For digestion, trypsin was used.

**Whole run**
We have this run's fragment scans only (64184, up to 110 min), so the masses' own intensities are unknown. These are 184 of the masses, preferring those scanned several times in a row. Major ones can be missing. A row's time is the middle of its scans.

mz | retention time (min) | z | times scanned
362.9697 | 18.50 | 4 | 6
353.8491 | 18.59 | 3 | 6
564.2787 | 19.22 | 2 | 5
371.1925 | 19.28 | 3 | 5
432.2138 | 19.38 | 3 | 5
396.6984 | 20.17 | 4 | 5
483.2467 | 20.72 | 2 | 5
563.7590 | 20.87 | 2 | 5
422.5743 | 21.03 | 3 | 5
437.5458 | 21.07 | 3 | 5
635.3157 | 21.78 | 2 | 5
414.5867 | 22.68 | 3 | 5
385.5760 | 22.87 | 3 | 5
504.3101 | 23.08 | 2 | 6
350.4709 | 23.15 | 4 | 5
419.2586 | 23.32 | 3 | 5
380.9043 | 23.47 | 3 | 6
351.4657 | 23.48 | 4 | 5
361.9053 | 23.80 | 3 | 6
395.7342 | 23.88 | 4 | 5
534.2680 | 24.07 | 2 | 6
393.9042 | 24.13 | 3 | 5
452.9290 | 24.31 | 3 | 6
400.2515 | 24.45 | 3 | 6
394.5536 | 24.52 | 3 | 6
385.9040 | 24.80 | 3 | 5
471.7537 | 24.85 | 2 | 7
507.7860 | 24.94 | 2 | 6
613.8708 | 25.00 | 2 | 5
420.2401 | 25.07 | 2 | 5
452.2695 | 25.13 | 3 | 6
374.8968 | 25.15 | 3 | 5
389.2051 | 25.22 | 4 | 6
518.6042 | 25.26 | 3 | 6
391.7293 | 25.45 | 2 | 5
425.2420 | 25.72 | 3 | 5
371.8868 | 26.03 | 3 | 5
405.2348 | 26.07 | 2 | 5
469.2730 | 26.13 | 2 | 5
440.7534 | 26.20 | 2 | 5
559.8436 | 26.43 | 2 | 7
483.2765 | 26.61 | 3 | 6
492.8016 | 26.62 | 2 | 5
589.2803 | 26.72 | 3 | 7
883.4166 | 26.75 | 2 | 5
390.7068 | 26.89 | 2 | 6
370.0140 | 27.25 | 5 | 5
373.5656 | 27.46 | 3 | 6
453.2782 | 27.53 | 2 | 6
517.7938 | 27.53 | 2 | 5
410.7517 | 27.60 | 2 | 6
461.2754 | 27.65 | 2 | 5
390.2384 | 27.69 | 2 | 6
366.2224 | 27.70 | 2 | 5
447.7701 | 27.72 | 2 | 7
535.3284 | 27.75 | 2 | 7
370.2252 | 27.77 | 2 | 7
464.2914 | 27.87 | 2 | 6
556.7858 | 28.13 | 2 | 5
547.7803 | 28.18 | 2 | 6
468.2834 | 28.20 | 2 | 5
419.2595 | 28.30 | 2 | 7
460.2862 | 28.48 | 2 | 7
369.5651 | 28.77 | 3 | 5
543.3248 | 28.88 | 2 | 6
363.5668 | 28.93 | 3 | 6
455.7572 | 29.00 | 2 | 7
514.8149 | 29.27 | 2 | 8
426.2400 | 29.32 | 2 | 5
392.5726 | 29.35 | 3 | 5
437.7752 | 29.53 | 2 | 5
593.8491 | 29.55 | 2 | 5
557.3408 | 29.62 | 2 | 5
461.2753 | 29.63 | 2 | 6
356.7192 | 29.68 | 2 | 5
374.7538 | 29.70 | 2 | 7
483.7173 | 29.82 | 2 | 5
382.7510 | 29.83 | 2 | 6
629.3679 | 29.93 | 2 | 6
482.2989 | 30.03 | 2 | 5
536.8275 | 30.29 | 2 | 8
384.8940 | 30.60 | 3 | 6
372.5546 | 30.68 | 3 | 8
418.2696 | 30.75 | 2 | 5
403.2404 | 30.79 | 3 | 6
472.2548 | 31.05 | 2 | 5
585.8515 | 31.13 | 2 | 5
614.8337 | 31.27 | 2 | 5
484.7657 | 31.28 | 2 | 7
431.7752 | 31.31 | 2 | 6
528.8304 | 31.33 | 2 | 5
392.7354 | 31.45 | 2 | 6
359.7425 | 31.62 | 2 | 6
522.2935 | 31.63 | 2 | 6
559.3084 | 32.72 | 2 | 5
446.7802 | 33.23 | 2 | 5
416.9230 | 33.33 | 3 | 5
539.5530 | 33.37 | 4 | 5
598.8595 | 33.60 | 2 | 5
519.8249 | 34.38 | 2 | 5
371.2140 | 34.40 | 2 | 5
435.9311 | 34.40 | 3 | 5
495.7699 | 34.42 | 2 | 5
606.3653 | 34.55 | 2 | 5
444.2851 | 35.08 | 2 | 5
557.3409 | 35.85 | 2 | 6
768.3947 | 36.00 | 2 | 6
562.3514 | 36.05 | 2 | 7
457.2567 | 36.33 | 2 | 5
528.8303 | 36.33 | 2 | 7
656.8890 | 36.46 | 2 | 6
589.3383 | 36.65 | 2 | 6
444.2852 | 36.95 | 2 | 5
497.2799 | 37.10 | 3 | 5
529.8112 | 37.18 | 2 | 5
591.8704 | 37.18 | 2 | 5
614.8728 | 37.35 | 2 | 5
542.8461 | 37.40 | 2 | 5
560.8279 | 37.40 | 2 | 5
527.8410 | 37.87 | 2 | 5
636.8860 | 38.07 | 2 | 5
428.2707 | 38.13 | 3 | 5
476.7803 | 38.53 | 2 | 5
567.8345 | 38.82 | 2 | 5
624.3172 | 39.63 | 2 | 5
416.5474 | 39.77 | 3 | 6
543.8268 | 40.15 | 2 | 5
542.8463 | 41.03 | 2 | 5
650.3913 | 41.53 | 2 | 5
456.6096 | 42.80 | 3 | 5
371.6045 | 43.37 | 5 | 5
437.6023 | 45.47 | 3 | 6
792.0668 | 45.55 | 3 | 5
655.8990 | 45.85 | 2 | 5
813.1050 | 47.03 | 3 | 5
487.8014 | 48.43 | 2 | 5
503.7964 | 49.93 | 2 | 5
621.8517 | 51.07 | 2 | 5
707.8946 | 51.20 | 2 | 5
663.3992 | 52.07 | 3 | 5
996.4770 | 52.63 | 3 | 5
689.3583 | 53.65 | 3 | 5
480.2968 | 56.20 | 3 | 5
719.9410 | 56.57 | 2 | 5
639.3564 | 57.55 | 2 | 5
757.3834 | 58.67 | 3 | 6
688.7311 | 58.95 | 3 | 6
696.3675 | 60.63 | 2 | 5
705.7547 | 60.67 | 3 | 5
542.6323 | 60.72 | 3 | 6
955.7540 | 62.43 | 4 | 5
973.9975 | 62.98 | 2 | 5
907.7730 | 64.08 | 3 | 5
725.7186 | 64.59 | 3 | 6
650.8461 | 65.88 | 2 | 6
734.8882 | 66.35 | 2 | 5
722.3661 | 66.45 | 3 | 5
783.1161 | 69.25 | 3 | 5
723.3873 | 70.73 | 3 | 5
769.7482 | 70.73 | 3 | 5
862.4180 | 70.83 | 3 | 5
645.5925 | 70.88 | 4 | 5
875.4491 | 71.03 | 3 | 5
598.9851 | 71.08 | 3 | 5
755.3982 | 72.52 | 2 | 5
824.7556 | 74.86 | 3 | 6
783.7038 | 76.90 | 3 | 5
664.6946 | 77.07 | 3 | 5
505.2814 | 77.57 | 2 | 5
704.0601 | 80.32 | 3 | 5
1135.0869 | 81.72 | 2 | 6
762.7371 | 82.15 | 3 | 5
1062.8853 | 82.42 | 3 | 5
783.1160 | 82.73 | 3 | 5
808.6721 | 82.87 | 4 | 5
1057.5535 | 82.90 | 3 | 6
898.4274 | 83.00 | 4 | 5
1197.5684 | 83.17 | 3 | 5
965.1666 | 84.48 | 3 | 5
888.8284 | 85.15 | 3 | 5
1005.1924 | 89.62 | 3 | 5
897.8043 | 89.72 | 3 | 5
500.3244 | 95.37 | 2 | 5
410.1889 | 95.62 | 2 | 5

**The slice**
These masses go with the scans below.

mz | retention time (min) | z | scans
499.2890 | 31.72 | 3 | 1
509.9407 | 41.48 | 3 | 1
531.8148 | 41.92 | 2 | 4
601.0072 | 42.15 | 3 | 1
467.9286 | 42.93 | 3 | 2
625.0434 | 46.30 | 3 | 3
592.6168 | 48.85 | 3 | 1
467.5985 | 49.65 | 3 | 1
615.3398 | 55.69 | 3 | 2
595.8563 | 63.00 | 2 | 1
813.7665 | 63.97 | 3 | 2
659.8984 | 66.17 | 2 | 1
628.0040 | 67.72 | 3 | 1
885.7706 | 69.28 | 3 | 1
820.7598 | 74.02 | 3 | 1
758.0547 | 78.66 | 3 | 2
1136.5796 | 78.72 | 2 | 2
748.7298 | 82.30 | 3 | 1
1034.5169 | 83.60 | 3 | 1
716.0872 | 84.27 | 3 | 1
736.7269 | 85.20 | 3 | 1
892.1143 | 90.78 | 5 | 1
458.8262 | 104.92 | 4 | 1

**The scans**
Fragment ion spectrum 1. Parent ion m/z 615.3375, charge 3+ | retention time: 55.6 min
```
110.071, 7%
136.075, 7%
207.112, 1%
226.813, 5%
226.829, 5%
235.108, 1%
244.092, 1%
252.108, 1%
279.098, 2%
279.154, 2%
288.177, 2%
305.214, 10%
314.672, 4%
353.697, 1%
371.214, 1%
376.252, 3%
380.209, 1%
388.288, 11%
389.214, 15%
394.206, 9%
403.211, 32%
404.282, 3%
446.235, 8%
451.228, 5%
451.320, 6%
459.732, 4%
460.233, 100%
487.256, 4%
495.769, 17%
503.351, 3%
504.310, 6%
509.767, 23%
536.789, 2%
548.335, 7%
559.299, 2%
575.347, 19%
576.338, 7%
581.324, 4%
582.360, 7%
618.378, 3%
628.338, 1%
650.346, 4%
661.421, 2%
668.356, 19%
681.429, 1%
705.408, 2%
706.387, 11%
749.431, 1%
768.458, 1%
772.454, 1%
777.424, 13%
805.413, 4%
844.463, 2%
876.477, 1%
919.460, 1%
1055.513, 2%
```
Possible sequences:
* (tmtpro)-VVDSNGEASVMK(tmtpro) (confidence 90%)
Labelled peaks: 305.214 -> whole tag | 582.360 -> y_2+ | 451.320 -> y_1+ | 618.378 -> b_3+ | 503.351 -> b_2+ | 404.282 -> b_1+ | 705.408 -> b_4+ | 876.477 -> b_6+ | 768.458 -> y_4+ | 681.429 -> y_3+

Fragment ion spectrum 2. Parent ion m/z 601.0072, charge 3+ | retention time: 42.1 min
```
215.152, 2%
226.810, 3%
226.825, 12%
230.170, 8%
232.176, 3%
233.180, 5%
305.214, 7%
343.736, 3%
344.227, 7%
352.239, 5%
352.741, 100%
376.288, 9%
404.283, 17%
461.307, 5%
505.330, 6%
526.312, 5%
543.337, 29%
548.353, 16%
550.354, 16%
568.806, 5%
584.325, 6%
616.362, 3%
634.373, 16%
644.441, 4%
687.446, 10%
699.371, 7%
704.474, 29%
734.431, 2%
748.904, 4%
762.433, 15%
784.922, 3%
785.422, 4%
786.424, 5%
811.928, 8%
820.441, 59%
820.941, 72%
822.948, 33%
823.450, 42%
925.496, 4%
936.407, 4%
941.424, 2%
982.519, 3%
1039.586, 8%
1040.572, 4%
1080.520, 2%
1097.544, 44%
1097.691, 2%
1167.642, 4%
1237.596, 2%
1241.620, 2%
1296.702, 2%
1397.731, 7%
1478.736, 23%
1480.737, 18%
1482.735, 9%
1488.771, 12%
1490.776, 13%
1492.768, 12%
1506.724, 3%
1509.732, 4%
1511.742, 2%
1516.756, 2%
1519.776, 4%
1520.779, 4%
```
Possible sequences:
* (tmtpro)-VTEQYGDPK(tmtpro)R (confidence 99%)
Labelled peaks: 352.741 -> y_3++ | 1097.544 -> b_7+ | 704.474 -> y_3+ | 404.283 -> b_1+ | 634.373 -> b_3+ | 762.433 -> b_4+ | 687.446 -> y_3-NH3+ | 376.288 -> a_1+ | 1039.586 -> y_6+ | 344.227 -> y_3-NH3++ | 1397.731 -> y_9+ | 305.214 -> whole tag | 699.371 -> y_9++ | 505.330 -> b_2+ | 584.325 -> y_7++ | 925.496 -> b_5+ | 1167.642 -> y_7+ | 982.519 -> b_6+ | 616.362 -> b_3-H2O+ | 1080.520 -> b_7-NH3+

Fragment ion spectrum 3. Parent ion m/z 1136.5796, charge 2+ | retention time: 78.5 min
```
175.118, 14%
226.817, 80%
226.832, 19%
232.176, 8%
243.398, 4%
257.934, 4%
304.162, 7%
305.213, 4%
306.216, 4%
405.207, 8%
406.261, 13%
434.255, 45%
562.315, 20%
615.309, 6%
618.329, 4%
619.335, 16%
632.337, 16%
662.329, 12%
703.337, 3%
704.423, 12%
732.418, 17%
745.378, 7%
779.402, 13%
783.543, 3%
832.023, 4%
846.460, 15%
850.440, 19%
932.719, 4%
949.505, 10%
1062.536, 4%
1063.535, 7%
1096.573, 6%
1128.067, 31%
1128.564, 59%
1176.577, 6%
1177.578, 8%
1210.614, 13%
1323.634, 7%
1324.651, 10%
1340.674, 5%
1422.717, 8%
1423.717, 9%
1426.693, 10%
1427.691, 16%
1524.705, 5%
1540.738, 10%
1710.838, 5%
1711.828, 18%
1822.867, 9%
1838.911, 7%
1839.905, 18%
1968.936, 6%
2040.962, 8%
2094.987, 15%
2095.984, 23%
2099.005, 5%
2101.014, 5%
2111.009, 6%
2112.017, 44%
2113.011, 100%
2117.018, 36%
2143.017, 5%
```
Possible sequences:
* (tmtpro)-EQGLNSENFVAFNLTER (confidence 99%)
Labelled peaks: 1128.564 -> prec-NH3++ isotope | 434.255 -> b_1+ | 1128.067 -> prec-NH3++ | 562.315 -> b_2+ | 850.440 -> y_7+ | 732.418 -> b_4+ | 632.337 -> y_5+ | 1427.691 -> y_12+ isotope | 619.335 -> b_3+ | 846.460 -> b_5+ | 175.118 -> y_1+ | 1210.614 -> y_10+ | 406.261 -> a_1+ | 779.402 -> y_6+ | 704.423 -> a_4+ | 1540.738 -> y_13+ | 949.505 -> y_8+ | 1426.693 -> y_12+ | 1423.717 -> b_10+ isotope | 1422.717 -> b_10+ | 405.207 -> y_3+ | 1177.578 -> b_8+ isotope | 1323.634 -> b_9+ | 1838.911 -> y_16+ | 304.162 -> y_2+ | 1096.573 -> y_9+ | 1176.577 -> b_8+ | 615.309 -> y_5-NH3+ | 1710.838 -> y_15+ | 1062.536 -> b_7+ | 305.213 -> whole tag

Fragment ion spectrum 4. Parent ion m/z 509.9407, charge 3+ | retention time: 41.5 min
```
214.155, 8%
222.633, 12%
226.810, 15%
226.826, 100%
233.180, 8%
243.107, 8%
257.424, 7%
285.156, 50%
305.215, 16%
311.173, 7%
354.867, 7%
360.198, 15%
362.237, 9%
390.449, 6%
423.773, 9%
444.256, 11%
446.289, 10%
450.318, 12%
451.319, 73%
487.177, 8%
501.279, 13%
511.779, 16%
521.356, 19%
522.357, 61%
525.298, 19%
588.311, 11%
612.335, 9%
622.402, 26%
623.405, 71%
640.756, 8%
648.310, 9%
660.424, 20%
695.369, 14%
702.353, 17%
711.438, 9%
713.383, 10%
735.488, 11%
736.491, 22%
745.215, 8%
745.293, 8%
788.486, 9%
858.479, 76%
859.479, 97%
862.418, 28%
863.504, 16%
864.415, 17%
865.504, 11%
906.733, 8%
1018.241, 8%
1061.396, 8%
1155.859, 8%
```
Possible sequences:
* (tmtpro)-GYSTLNSGPATR (confidence 90%)
Labelled peaks: 525.298 -> b_2+ | 702.353 -> y_7+ | 305.215 -> whole tag | 695.369 -> b_4-H2O+ | 501.279 -> y_5+ | 222.633 -> y_4++ | 588.311 -> y_6+ | 444.256 -> y_4+ | 713.383 -> b_4+ | 362.237 -> b_1+ | 612.335 -> b_3+

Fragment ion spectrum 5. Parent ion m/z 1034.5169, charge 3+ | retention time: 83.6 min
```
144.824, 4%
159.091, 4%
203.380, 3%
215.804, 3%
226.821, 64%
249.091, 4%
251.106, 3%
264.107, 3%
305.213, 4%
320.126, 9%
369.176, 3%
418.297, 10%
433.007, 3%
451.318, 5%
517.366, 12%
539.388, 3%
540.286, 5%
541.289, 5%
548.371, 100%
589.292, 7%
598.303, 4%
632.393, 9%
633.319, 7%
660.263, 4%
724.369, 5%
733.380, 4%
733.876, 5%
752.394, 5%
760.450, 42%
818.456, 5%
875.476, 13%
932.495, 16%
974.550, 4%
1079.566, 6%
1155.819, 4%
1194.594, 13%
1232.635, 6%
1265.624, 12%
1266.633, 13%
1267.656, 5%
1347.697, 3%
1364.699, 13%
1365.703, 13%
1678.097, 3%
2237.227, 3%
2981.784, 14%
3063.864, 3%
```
Possible sequences:
* (tmtpro)-LVDEGNFDAVTM(ox)AWGGGSVDPDPK(tmtpro) (confidence 99%)
Labelled peaks: 548.371 -> y_2+ | 760.450 -> y_4+ | 932.495 -> b_6+ | 1365.703 -> b_10+ isotope | 875.476 -> y_5+ | 1364.699 -> b_10+ | 1266.633 -> b_9+ isotope | 1194.594 -> b_8+ | 517.366 -> b_2+ | 1265.624 -> b_9+ | 418.297 -> b_1+ | 320.126 -> internal-TM(ox)A | 632.393 -> b_3+ | 1079.566 -> b_7+ | 1232.635 -> y_10+ | 818.456 -> b_5+ | 451.318 -> y_1+ | 159.091 -> immonium W | 974.550 -> y_6+ | 305.213 -> whole tag | 249.091 -> internal-TM(ox)

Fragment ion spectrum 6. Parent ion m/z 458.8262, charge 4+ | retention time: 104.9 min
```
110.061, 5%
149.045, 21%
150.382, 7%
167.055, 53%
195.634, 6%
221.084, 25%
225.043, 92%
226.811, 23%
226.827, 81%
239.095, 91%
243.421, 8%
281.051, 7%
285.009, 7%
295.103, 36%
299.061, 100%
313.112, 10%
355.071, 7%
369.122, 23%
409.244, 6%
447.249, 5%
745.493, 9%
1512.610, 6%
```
Possible sequences: no reliable match

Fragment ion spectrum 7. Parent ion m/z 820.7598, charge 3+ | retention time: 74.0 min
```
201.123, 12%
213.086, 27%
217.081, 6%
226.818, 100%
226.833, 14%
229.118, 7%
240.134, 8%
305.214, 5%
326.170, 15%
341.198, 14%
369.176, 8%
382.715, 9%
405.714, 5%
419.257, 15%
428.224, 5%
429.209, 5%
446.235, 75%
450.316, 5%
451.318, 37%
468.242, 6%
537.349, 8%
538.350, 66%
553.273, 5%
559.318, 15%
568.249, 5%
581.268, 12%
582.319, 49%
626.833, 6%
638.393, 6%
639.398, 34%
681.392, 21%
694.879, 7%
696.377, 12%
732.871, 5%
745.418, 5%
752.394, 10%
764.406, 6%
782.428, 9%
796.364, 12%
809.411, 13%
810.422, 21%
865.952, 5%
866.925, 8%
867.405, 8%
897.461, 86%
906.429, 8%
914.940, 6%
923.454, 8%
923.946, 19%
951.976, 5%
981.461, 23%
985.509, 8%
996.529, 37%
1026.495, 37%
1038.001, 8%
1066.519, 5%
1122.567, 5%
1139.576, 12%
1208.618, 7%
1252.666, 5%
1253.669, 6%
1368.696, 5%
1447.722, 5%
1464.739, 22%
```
Possible sequences:
* (tmtpro)-NYVTDVPDLITDNHIPSSR (confidence 99%)
Labelled peaks: 897.461 -> b_5+ | 446.235 -> y_4+ | 582.319 -> b_2+ | 1026.495 -> y_9+ | 996.529 -> b_6+ | 213.086 -> internal-PD | 1464.739 -> y_13+ | 810.422 -> y_7+ | 681.392 -> b_3+ | 419.257 -> b_1+ | 326.170 -> internal-PDL | 559.318 -> y_5+ | 1139.576 -> y_10+ | 201.123 -> internal-VT | 696.377 -> y_6+ | 782.428 -> b_4+ | 1208.618 -> b_8+ | 229.118 -> internal-DL | 1253.669 -> y_11+ isotope | 626.833 -> y_11++ | 217.081 -> internal-TD | 1252.666 -> y_11+ | 305.214 -> whole tag | 732.871 -> y_13++ | 429.209 -> y_4-NH3+ | 1447.722 -> y_13-NH3+ | 428.224 -> y_4-H2O+ | 405.714 -> y_7++

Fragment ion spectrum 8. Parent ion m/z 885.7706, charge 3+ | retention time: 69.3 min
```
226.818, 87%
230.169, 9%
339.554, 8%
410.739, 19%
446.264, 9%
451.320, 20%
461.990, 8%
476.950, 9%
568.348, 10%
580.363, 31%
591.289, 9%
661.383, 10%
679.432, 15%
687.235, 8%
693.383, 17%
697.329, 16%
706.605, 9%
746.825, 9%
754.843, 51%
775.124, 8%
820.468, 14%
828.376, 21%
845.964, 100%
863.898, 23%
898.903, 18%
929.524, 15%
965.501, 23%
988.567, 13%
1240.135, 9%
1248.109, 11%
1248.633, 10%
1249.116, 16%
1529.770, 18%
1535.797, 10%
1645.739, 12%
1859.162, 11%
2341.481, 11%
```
Possible sequences:
* (tmtpro)-RMSEQGMGPDDFASYVEK(tmtpro) (confidence 90%)
Labelled peaks: 754.843 -> b_11++ | 580.363 -> y_2+ | 863.898 -> b_13++ | 828.376 -> b_12++ | 451.320 -> y_1+ | 898.903 -> b_14-NH3++ | 697.329 -> b_10++ | 929.524 -> y_5+ | 679.432 -> y_3+ | 661.383 -> b_3-H2O+ | 591.289 -> b_8++

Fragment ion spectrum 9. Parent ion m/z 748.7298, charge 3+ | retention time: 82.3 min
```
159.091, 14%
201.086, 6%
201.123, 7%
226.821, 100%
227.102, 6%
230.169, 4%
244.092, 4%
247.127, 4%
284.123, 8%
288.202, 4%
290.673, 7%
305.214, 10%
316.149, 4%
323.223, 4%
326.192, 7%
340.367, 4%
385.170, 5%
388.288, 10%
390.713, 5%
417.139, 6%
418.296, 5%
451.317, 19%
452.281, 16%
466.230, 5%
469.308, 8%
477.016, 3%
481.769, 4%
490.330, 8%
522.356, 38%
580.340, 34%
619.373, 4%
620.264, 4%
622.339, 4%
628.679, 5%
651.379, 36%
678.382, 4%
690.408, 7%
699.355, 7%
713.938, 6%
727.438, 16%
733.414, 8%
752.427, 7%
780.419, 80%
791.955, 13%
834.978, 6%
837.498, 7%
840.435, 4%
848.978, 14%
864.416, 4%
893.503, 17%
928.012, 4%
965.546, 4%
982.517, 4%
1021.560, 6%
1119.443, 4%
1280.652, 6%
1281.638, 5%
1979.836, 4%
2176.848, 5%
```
Possible sequences:
* (tmtpro)-FQAELAGK(tmtpro)ENWDDI (confidence 99%)
Labelled peaks: 780.419 -> b_4+ | 651.379 -> b_3+ | 580.340 -> b_2+ | 893.503 -> b_5+ | 727.438 -> b_8++ | 452.281 -> b_1+ | 159.091 -> immonium W | 848.978 -> b_10++ | 791.955 -> b_9++ | 305.214 -> whole tag | 733.414 -> internal-GK(tmtpro)EN | 690.408 -> internal-AGK(tmtpro)E | 752.427 -> a_4+ | 417.139 -> internal-WDD | 1280.652 -> y_8+ | 1021.560 -> b_7+ | 247.127 -> y_2+ | 619.373 -> internal-GK(tmtpro)E

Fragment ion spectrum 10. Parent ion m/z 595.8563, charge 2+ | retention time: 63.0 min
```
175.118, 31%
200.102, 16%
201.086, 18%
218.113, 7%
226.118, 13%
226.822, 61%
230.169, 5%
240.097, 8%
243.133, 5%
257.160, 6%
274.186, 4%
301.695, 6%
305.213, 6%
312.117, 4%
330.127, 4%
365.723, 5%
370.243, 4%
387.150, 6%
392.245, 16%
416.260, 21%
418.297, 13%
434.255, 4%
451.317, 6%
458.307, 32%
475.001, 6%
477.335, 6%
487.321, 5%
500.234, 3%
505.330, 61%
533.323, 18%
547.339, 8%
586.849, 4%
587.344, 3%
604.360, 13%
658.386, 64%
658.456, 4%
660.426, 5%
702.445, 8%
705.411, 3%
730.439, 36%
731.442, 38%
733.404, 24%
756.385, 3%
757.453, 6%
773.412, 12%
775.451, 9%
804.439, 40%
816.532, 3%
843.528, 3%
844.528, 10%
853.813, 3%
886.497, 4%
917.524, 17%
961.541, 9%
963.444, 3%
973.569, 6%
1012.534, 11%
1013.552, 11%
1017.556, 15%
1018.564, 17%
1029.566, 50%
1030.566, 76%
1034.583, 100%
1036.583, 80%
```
Possible sequences:
* (tmtpro)-IDAEALVR (confidence 99%)
Labelled peaks: 658.386 -> y_6+ | 505.330 -> a_2+ | 804.439 -> b_5+ | 458.307 -> y_4+ | 175.118 -> y_1+ | 733.404 -> b_4+ | 533.323 -> b_2+ | 917.524 -> b_6+ | 604.360 -> b_3+ | 418.297 -> b_1+ | 773.412 -> y_7+ | 257.160 -> y_2-NH3+ | 305.213 -> whole tag | 387.150 -> internal-DAEA | 274.186 -> y_2+ | 370.243 -> y_3-NH3+ | 586.849 -> prec-H2O++ | 756.385 -> y_7-NH3+ | 705.411 -> a_4+ | 587.344 -> y_5+

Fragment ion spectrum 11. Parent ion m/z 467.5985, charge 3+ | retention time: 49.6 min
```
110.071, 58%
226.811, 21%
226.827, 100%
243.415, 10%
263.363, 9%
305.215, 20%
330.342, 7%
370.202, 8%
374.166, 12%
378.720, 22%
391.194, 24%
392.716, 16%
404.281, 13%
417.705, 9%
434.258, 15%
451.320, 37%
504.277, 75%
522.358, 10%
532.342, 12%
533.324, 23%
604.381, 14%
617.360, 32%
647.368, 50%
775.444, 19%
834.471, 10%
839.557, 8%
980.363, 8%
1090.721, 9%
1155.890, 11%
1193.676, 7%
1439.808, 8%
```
Possible sequences:
* (tmtpro)-LDNHLISER (confidence 90%)
Labelled peaks: 504.277 -> y_4+ | 110.071 -> immonium H | 647.368 -> b_3+ | 617.360 -> y_5+ | 391.194 -> y_3+ | 533.324 -> b_2+ | 305.215 -> whole tag | 392.716 -> b_4++ | 374.166 -> y_3-NH3+

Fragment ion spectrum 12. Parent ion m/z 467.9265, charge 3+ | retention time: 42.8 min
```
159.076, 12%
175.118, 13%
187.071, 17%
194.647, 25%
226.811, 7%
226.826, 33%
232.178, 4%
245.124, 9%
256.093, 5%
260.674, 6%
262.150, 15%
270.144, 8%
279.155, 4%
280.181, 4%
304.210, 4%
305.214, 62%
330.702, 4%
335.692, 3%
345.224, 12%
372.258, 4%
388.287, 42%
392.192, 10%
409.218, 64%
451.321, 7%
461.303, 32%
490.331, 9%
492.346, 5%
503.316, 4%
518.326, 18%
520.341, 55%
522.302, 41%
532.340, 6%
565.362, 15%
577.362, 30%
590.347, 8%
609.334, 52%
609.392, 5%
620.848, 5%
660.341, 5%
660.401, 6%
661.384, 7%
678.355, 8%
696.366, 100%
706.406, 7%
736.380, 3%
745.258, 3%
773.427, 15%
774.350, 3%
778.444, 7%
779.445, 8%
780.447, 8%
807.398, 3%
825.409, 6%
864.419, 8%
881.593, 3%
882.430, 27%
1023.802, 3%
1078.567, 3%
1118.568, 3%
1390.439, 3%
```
Possible sequences:
* SK(tmtpro)GESSLFSR (confidence 99%)
Labelled peaks: 696.366 -> y_6+ | 409.218 -> y_3+ | 305.214 -> whole tag | 520.341 -> b_2+ | 609.334 -> y_5+ | 522.302 -> y_4+ | 577.362 -> b_3+ | 882.430 -> y_8+ | 187.071 -> internal-GE | 262.150 -> y_2+ | 175.118 -> y_1+ | 159.076 -> internal-GE-CO | 392.192 -> y_3-NH3+ | 490.331 -> internal-K(tmtpro)G | 245.124 -> y_2-NH3+ | 864.419 -> y_8-H2O+ | 678.355 -> y_6-H2O+ | 706.406 -> b_4+ | 260.674 -> b_2++ | 825.409 -> y_7+ | 492.346 -> a_2+ | 503.316 -> b_2-NH3+ | 280.181 -> b_3-H2O++ | 807.398 -> y_7-H2O+

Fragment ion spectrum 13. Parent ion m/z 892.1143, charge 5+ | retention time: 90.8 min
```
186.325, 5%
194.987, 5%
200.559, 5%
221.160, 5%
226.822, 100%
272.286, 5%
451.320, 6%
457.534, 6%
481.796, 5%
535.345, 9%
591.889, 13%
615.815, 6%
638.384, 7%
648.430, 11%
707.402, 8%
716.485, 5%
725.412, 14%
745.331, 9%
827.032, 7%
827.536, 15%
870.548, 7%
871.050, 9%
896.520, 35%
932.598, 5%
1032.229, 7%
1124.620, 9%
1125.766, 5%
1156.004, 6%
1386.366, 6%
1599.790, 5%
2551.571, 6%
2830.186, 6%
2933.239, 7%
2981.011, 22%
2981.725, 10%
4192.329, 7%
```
Possible sequences:
* (tmtpro)-GYLSPYFINK(tmtpro)PETGAVELESPFILLADK(tmtpro)K(tmtpro) (confidence 90%)
Labelled peaks: 896.520 -> b_10++ | 725.412 -> b_4+ | 591.889 -> y_5++ | 648.430 -> y_6++ | 535.345 -> y_4++ | 871.050 -> y_10++ isotope | 707.402 -> b_4-H2O+ | 638.384 -> b_3+ | 870.548 -> y_10++ | 827.032 -> y_9++ | 451.320 -> y_1+

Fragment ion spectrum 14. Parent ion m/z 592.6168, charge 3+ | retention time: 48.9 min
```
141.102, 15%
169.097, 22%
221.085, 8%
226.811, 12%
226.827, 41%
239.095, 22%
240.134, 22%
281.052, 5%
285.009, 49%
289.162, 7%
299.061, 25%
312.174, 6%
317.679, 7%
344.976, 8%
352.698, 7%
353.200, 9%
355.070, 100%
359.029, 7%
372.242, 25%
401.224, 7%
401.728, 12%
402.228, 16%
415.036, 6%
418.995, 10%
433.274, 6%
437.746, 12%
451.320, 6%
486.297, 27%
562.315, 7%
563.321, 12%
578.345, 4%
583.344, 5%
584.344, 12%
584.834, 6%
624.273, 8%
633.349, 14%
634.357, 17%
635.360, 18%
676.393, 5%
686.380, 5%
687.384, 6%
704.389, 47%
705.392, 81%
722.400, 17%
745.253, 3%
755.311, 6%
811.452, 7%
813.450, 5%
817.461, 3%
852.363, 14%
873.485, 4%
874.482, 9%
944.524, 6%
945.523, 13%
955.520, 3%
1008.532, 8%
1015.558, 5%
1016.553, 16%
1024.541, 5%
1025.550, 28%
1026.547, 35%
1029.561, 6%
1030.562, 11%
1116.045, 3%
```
Possible sequences:
* (tmtpro)-ATTGSMAPMGYDNR (confidence 90%)
Labelled peaks: 704.389 -> b_5-H2O+ | 635.360 -> b_4+ | 722.400 -> b_5+ | 852.363 -> y_7+ | 624.273 -> y_5+ | 289.162 -> y_2+ | 755.311 -> y_6+ | 578.345 -> b_3+

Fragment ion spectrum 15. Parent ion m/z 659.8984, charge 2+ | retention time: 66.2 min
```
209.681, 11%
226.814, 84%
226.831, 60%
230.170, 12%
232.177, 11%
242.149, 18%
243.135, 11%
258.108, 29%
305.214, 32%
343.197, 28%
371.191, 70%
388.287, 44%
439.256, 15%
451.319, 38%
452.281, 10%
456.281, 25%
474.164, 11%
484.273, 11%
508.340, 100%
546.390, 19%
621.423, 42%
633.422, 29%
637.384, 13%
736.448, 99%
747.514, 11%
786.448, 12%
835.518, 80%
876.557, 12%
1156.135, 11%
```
Possible sequences:
* LGAEIVDLGK(tmtpro) (confidence 99%)
Labelled peaks: 508.340 -> y_2+ | 736.448 -> y_4+ | 835.518 -> y_5+ | 371.191 -> b_4+ | 621.423 -> y_3+ | 451.319 -> y_1+ | 305.214 -> whole tag | 258.108 -> internal-GAE | 343.197 -> a_4+ | 456.281 -> a_5+ | 242.149 -> b_3+ | 484.273 -> b_5+ | 243.135 -> internal-EI

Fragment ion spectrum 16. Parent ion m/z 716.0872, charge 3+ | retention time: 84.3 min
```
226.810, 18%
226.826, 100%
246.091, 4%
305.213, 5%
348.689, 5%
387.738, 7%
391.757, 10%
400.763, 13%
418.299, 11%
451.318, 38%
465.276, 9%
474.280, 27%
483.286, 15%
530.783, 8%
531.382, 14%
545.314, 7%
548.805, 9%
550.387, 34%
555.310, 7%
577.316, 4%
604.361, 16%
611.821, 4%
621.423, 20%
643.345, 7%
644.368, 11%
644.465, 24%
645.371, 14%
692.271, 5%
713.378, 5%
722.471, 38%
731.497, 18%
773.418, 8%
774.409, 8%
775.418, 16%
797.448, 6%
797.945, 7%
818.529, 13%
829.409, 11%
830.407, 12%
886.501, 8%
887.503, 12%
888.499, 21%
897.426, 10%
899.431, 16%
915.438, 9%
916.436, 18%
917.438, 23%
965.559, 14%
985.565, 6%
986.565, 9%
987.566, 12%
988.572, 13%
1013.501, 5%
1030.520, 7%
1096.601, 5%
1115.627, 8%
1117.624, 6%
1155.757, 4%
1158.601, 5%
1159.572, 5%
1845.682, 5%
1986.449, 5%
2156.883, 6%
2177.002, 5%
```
Possible sequences:
* (tmtpro)-ILLSSM(ox)MGSAITAVK(tmtpro) (confidence 99%)
Labelled peaks: 451.318 -> y_1+ | 722.471 -> y_4+ | 550.387 -> y_2+ | 644.465 -> b_3+ | 621.423 -> y_3+ | 731.497 -> b_4+ | 531.382 -> b_2+ | 965.559 -> b_6+ | 818.529 -> b_5+ | 418.299 -> b_1+ | 1096.601 -> b_7+ | 305.213 -> whole tag

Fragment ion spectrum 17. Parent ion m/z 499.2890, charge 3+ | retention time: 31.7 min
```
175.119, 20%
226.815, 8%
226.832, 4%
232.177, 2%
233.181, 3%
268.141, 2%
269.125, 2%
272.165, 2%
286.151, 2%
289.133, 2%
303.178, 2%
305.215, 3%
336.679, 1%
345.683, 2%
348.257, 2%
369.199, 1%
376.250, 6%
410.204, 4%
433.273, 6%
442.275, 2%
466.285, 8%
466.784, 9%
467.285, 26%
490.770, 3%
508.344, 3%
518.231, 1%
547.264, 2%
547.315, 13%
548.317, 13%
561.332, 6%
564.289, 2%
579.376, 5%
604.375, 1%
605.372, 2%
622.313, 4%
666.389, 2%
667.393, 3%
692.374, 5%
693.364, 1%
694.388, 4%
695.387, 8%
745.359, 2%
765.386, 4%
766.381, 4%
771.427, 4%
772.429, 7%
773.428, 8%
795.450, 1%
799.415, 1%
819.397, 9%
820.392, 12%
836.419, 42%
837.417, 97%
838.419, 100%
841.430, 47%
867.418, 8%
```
Possible sequences: unknown

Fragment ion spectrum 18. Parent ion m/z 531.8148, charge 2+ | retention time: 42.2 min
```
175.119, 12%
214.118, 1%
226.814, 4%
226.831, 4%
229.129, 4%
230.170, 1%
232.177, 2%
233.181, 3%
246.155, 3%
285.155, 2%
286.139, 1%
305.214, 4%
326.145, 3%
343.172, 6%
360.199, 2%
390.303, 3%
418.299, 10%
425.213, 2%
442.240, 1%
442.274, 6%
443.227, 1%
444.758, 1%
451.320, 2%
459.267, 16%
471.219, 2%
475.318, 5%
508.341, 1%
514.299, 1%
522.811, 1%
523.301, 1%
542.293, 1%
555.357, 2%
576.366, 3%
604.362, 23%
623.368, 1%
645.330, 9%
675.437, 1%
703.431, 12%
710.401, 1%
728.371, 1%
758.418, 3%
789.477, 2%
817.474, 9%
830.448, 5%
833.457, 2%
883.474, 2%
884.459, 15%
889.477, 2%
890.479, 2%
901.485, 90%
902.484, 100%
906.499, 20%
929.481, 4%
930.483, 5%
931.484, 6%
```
Possible sequences:
* (tmtpro)-LGEVNAR (confidence 90%)
Labelled peaks: 604.362 -> b_3+ | 459.267 -> y_4+ | 703.431 -> b_4+ | 175.119 -> y_1+ | 418.299 -> b_1+ | 817.474 -> b_5+ | 645.330 -> y_6+ | 343.172 -> y_3-NH3+ | 475.318 -> b_2+ | 305.214 -> whole tag | 229.129 -> y_2-NH3+ | 390.303 -> a_1+ | 246.155 -> y_2+ | 576.366 -> a_3+ | 360.199 -> y_3+ | 789.477 -> a_5+ | 285.155 -> internal-VNA | 675.437 -> a_4+ | 522.811 -> prec-H2O++ | 523.301 -> prec-NH3++ | 442.240 -> y_4-NH3+ | 286.139 -> internal-GEV

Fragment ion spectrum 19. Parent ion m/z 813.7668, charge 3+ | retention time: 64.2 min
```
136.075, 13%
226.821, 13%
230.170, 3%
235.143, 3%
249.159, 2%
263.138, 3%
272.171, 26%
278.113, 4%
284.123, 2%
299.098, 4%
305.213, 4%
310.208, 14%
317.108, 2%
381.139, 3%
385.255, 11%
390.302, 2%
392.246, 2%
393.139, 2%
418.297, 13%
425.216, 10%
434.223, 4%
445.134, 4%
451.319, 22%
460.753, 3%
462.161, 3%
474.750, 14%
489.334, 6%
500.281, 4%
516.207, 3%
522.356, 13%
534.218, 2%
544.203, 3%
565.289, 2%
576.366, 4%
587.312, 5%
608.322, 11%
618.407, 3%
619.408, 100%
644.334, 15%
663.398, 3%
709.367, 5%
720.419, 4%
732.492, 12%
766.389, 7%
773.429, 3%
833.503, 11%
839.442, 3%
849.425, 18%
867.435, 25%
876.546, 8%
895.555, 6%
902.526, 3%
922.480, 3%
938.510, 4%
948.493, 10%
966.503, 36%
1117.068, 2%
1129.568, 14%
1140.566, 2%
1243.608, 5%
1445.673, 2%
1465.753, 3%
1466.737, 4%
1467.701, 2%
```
Possible sequences:
* (tmtpro)-STDTGTVYNN(deam)SVYIPAK(tmtpro) (confidence 90%)
Labelled peaks: 619.408 -> y_3+ | 966.503 -> b_7+ | 867.435 -> b_6+ | 451.319 -> y_1+ | 849.425 -> b_6-H2O+ | 310.208 -> y_3++ | 1129.568 -> b_8+ | 522.356 -> y_2+ | 136.075 -> immonium Y | 732.492 -> y_4+ | 608.322 -> b_3+ | 948.493 -> b_7-H2O+ | 766.389 -> b_5+ | 895.555 -> y_5+ | 1243.608 -> b_9+ | 709.367 -> b_4+ | 938.510 -> a_7+ | 305.213 -> whole tag | 278.113 -> internal-YN | 299.098 -> internal-NN(deam)S-H2O | 263.138 -> internal-VY | 839.442 -> a_6+ | 235.143 -> internal-VY-CO | 393.139 -> internal-YNN(deam) | 392.246 -> b_1+ | 317.108 -> internal-NN(deam)S | 1445.673 -> b_11+

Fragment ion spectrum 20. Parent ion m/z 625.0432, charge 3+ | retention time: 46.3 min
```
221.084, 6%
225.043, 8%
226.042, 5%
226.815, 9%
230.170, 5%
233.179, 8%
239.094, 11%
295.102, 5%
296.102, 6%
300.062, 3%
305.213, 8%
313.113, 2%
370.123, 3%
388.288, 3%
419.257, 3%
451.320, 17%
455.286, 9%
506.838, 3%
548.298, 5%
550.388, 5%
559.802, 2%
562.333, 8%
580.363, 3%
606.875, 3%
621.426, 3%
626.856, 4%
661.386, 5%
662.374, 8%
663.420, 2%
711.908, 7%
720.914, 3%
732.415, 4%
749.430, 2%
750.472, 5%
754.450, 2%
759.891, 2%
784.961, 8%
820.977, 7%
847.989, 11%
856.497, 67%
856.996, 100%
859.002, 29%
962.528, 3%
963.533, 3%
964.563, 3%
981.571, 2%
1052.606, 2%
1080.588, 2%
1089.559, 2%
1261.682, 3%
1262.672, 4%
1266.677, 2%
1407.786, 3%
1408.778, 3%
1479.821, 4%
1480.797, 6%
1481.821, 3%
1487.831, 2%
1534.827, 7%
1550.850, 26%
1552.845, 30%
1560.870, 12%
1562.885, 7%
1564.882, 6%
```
Possible sequences:
* (tmtpro)-NELAEK(tmtpro)EK(tmtpro) (confidence 90%)
Labelled peaks: 451.320 -> y_1+ | 305.213 -> whole tag | 711.908 -> b_7++ | 548.298 -> b_2+ | 661.386 -> b_3+ | 732.415 -> b_4+ | 419.257 -> b_1+ | 506.838 -> y_3++ | 580.363 -> y_2+ | 606.875 -> y_5++ | 663.420 -> y_6++

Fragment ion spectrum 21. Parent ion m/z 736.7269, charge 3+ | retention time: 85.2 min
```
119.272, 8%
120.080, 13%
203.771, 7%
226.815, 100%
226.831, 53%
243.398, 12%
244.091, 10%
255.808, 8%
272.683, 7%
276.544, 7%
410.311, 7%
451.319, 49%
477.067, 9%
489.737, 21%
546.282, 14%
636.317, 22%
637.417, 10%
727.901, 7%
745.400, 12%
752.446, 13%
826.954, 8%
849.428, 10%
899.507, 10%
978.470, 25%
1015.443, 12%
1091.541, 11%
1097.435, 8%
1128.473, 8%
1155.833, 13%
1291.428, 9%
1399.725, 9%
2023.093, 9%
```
Possible sequences:
* (tmtpro)-DSEVNELFAFDSVK(tmtpro) (confidence 99%)
Labelled peaks: 451.319 -> y_1+ | 978.470 -> b_6+ | 636.317 -> b_3+ | 752.446 -> y_4+ | 120.080 -> immonium F | 1091.541 -> b_7+ | 637.417 -> y_3+ | 899.507 -> y_5+ | 849.428 -> b_5+

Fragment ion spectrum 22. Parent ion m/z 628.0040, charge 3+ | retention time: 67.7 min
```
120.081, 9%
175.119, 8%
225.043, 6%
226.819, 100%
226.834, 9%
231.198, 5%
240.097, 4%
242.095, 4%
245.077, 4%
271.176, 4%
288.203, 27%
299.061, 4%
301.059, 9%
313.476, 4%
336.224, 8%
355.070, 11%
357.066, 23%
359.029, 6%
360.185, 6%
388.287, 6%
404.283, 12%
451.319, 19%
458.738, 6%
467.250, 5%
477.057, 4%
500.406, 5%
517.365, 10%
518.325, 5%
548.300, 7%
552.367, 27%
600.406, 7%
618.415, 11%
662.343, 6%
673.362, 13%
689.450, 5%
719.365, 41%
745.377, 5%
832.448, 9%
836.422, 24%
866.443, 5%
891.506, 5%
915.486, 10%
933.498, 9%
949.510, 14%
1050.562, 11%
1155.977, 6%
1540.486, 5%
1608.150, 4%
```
Possible sequences:
* (tmtpro)-QDNGLTLYGNVDIR (confidence 99%)
Labelled peaks: 719.365 -> b_4+ | 288.203 -> y_2+ | 836.422 -> y_7+ | 949.510 -> y_8+ | 673.362 -> y_6+ | 1050.562 -> y_9+ | 915.486 -> b_6-H2O+ | 832.448 -> b_5+ | 933.498 -> b_6+ | 175.119 -> y_1+ | 548.300 -> b_2+ | 662.343 -> b_3+ | 271.176 -> y_2-NH3+

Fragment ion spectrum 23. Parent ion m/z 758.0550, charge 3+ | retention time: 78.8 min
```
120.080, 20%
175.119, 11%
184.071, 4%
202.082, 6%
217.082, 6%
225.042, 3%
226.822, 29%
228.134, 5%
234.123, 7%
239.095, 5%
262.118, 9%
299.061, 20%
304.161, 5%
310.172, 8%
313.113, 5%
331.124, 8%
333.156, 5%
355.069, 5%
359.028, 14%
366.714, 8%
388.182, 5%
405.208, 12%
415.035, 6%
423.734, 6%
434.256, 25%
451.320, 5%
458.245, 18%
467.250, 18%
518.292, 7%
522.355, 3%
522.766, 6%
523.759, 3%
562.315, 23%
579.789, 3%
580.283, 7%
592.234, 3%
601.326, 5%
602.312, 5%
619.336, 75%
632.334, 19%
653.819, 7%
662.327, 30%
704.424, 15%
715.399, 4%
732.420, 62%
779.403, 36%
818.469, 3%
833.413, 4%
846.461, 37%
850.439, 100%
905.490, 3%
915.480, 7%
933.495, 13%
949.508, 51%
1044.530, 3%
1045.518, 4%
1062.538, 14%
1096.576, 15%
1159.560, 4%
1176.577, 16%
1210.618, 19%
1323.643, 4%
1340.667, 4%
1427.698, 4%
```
Same neutral mass as scan 3, in a different charge state and at about the same time. The peaks in common include that scan's y_2+, y_3+, y_5+, y_6+, y_7+, y_8+, y_9+ and y_10+.
Possible sequences:
* (tmtpro)-EQGLNSENFVAFNLTER (confidence 99%)
Labelled peaks: 850.439 -> y_7+ | 619.336 -> b_3+ | 732.420 -> b_4+ | 949.508 -> y_8+ | 846.461 -> b_5+ | 779.403 -> y_6+ | 434.256 -> b_1+ | 562.315 -> b_2+ | 120.080 -> immonium F | 632.334 -> y_5+ | 1210.618 -> y_10+ | 1176.577 -> b_8+ | 704.424 -> a_4+ | 1096.576 -> y_9+ | 1062.538 -> b_7+ | 933.495 -> b_6+ | 405.208 -> y_3+ | 175.119 -> y_1+ | 262.118 -> internal-NF | 331.124 -> internal-NSE | 518.292 -> y_4+ | 915.480 -> b_6-H2O+ | 234.123 -> internal-NF-CO | 202.082 -> internal-NS | 217.082 -> internal-SE | 313.113 -> internal-NSE-H2O | 602.312 -> b_3-NH3+ | 333.156 -> internal-AFN | 228.134 -> internal-LN | 304.161 -> y_2+ | 601.326 -> b_3-H2O+ | 388.182 -> y_3-NH3+ | 184.071 -> internal-NS-H2O | 1045.518 -> b_7-NH3+ | 833.413 -> y_7-NH3+ | 1323.643 -> b_9+ | 1159.560 -> b_8-NH3+ | 715.399 -> b_4-NH3+ | 818.469 -> a_5+ | 1044.530 -> b_7-H2O+

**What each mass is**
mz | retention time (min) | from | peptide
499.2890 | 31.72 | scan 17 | not assigned
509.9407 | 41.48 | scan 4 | (tmtpro)-GYSTLNSGPATR
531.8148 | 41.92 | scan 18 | (tmtpro)-LGEVNAR
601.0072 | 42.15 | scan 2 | (tmtpro)-VTEQYGDPK(tmtpro)R
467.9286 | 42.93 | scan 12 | SK(tmtpro)GESSLFSR
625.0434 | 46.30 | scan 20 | (tmtpro)-NELAEK(tmtpro)EK(tmtpro)
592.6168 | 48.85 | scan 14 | (tmtpro)-ATTGSMAPMGYDNR
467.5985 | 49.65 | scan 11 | (tmtpro)-LDNHLISER
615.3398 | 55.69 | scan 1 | (tmtpro)-VVDSNGEASVMK(tmtpro)
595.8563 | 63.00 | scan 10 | (tmtpro)-IDAEALVR
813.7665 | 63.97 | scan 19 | (tmtpro)-STDTGTVYNN(deam)SVYIPAK(tmtpro)
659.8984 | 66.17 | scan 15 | LGAEIVDLGK(tmtpro)
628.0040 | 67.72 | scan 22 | (tmtpro)-QDNGLTLYGNVDIR
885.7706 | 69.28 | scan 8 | (tmtpro)-RMSEQGMGPDDFASYVEK(tmtpro)
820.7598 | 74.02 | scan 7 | (tmtpro)-NYVTDVPDLITDNHIPSSR
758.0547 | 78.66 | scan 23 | (tmtpro)-EQGLNSENFVAFNLTER
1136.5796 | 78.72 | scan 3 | (tmtpro)-EQGLNSENFVAFNLTER
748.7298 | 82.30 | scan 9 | (tmtpro)-FQAELAGK(tmtpro)ENWDDI
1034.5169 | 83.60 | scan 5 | (tmtpro)-LVDEGNFDAVTM(ox)AWGGGSVDPDPK(tmtpro)
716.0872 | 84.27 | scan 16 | (tmtpro)-ILLSSM(ox)MGSAITAVK(tmtpro)
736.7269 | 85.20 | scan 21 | (tmtpro)-DSEVNELFAFDSVK(tmtpro)
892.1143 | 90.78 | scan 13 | (tmtpro)-GYLSPYFINK(tmtpro)PETGAVELESPFILLADK(tmtpro)K(tmtpro)
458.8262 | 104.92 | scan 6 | not assigned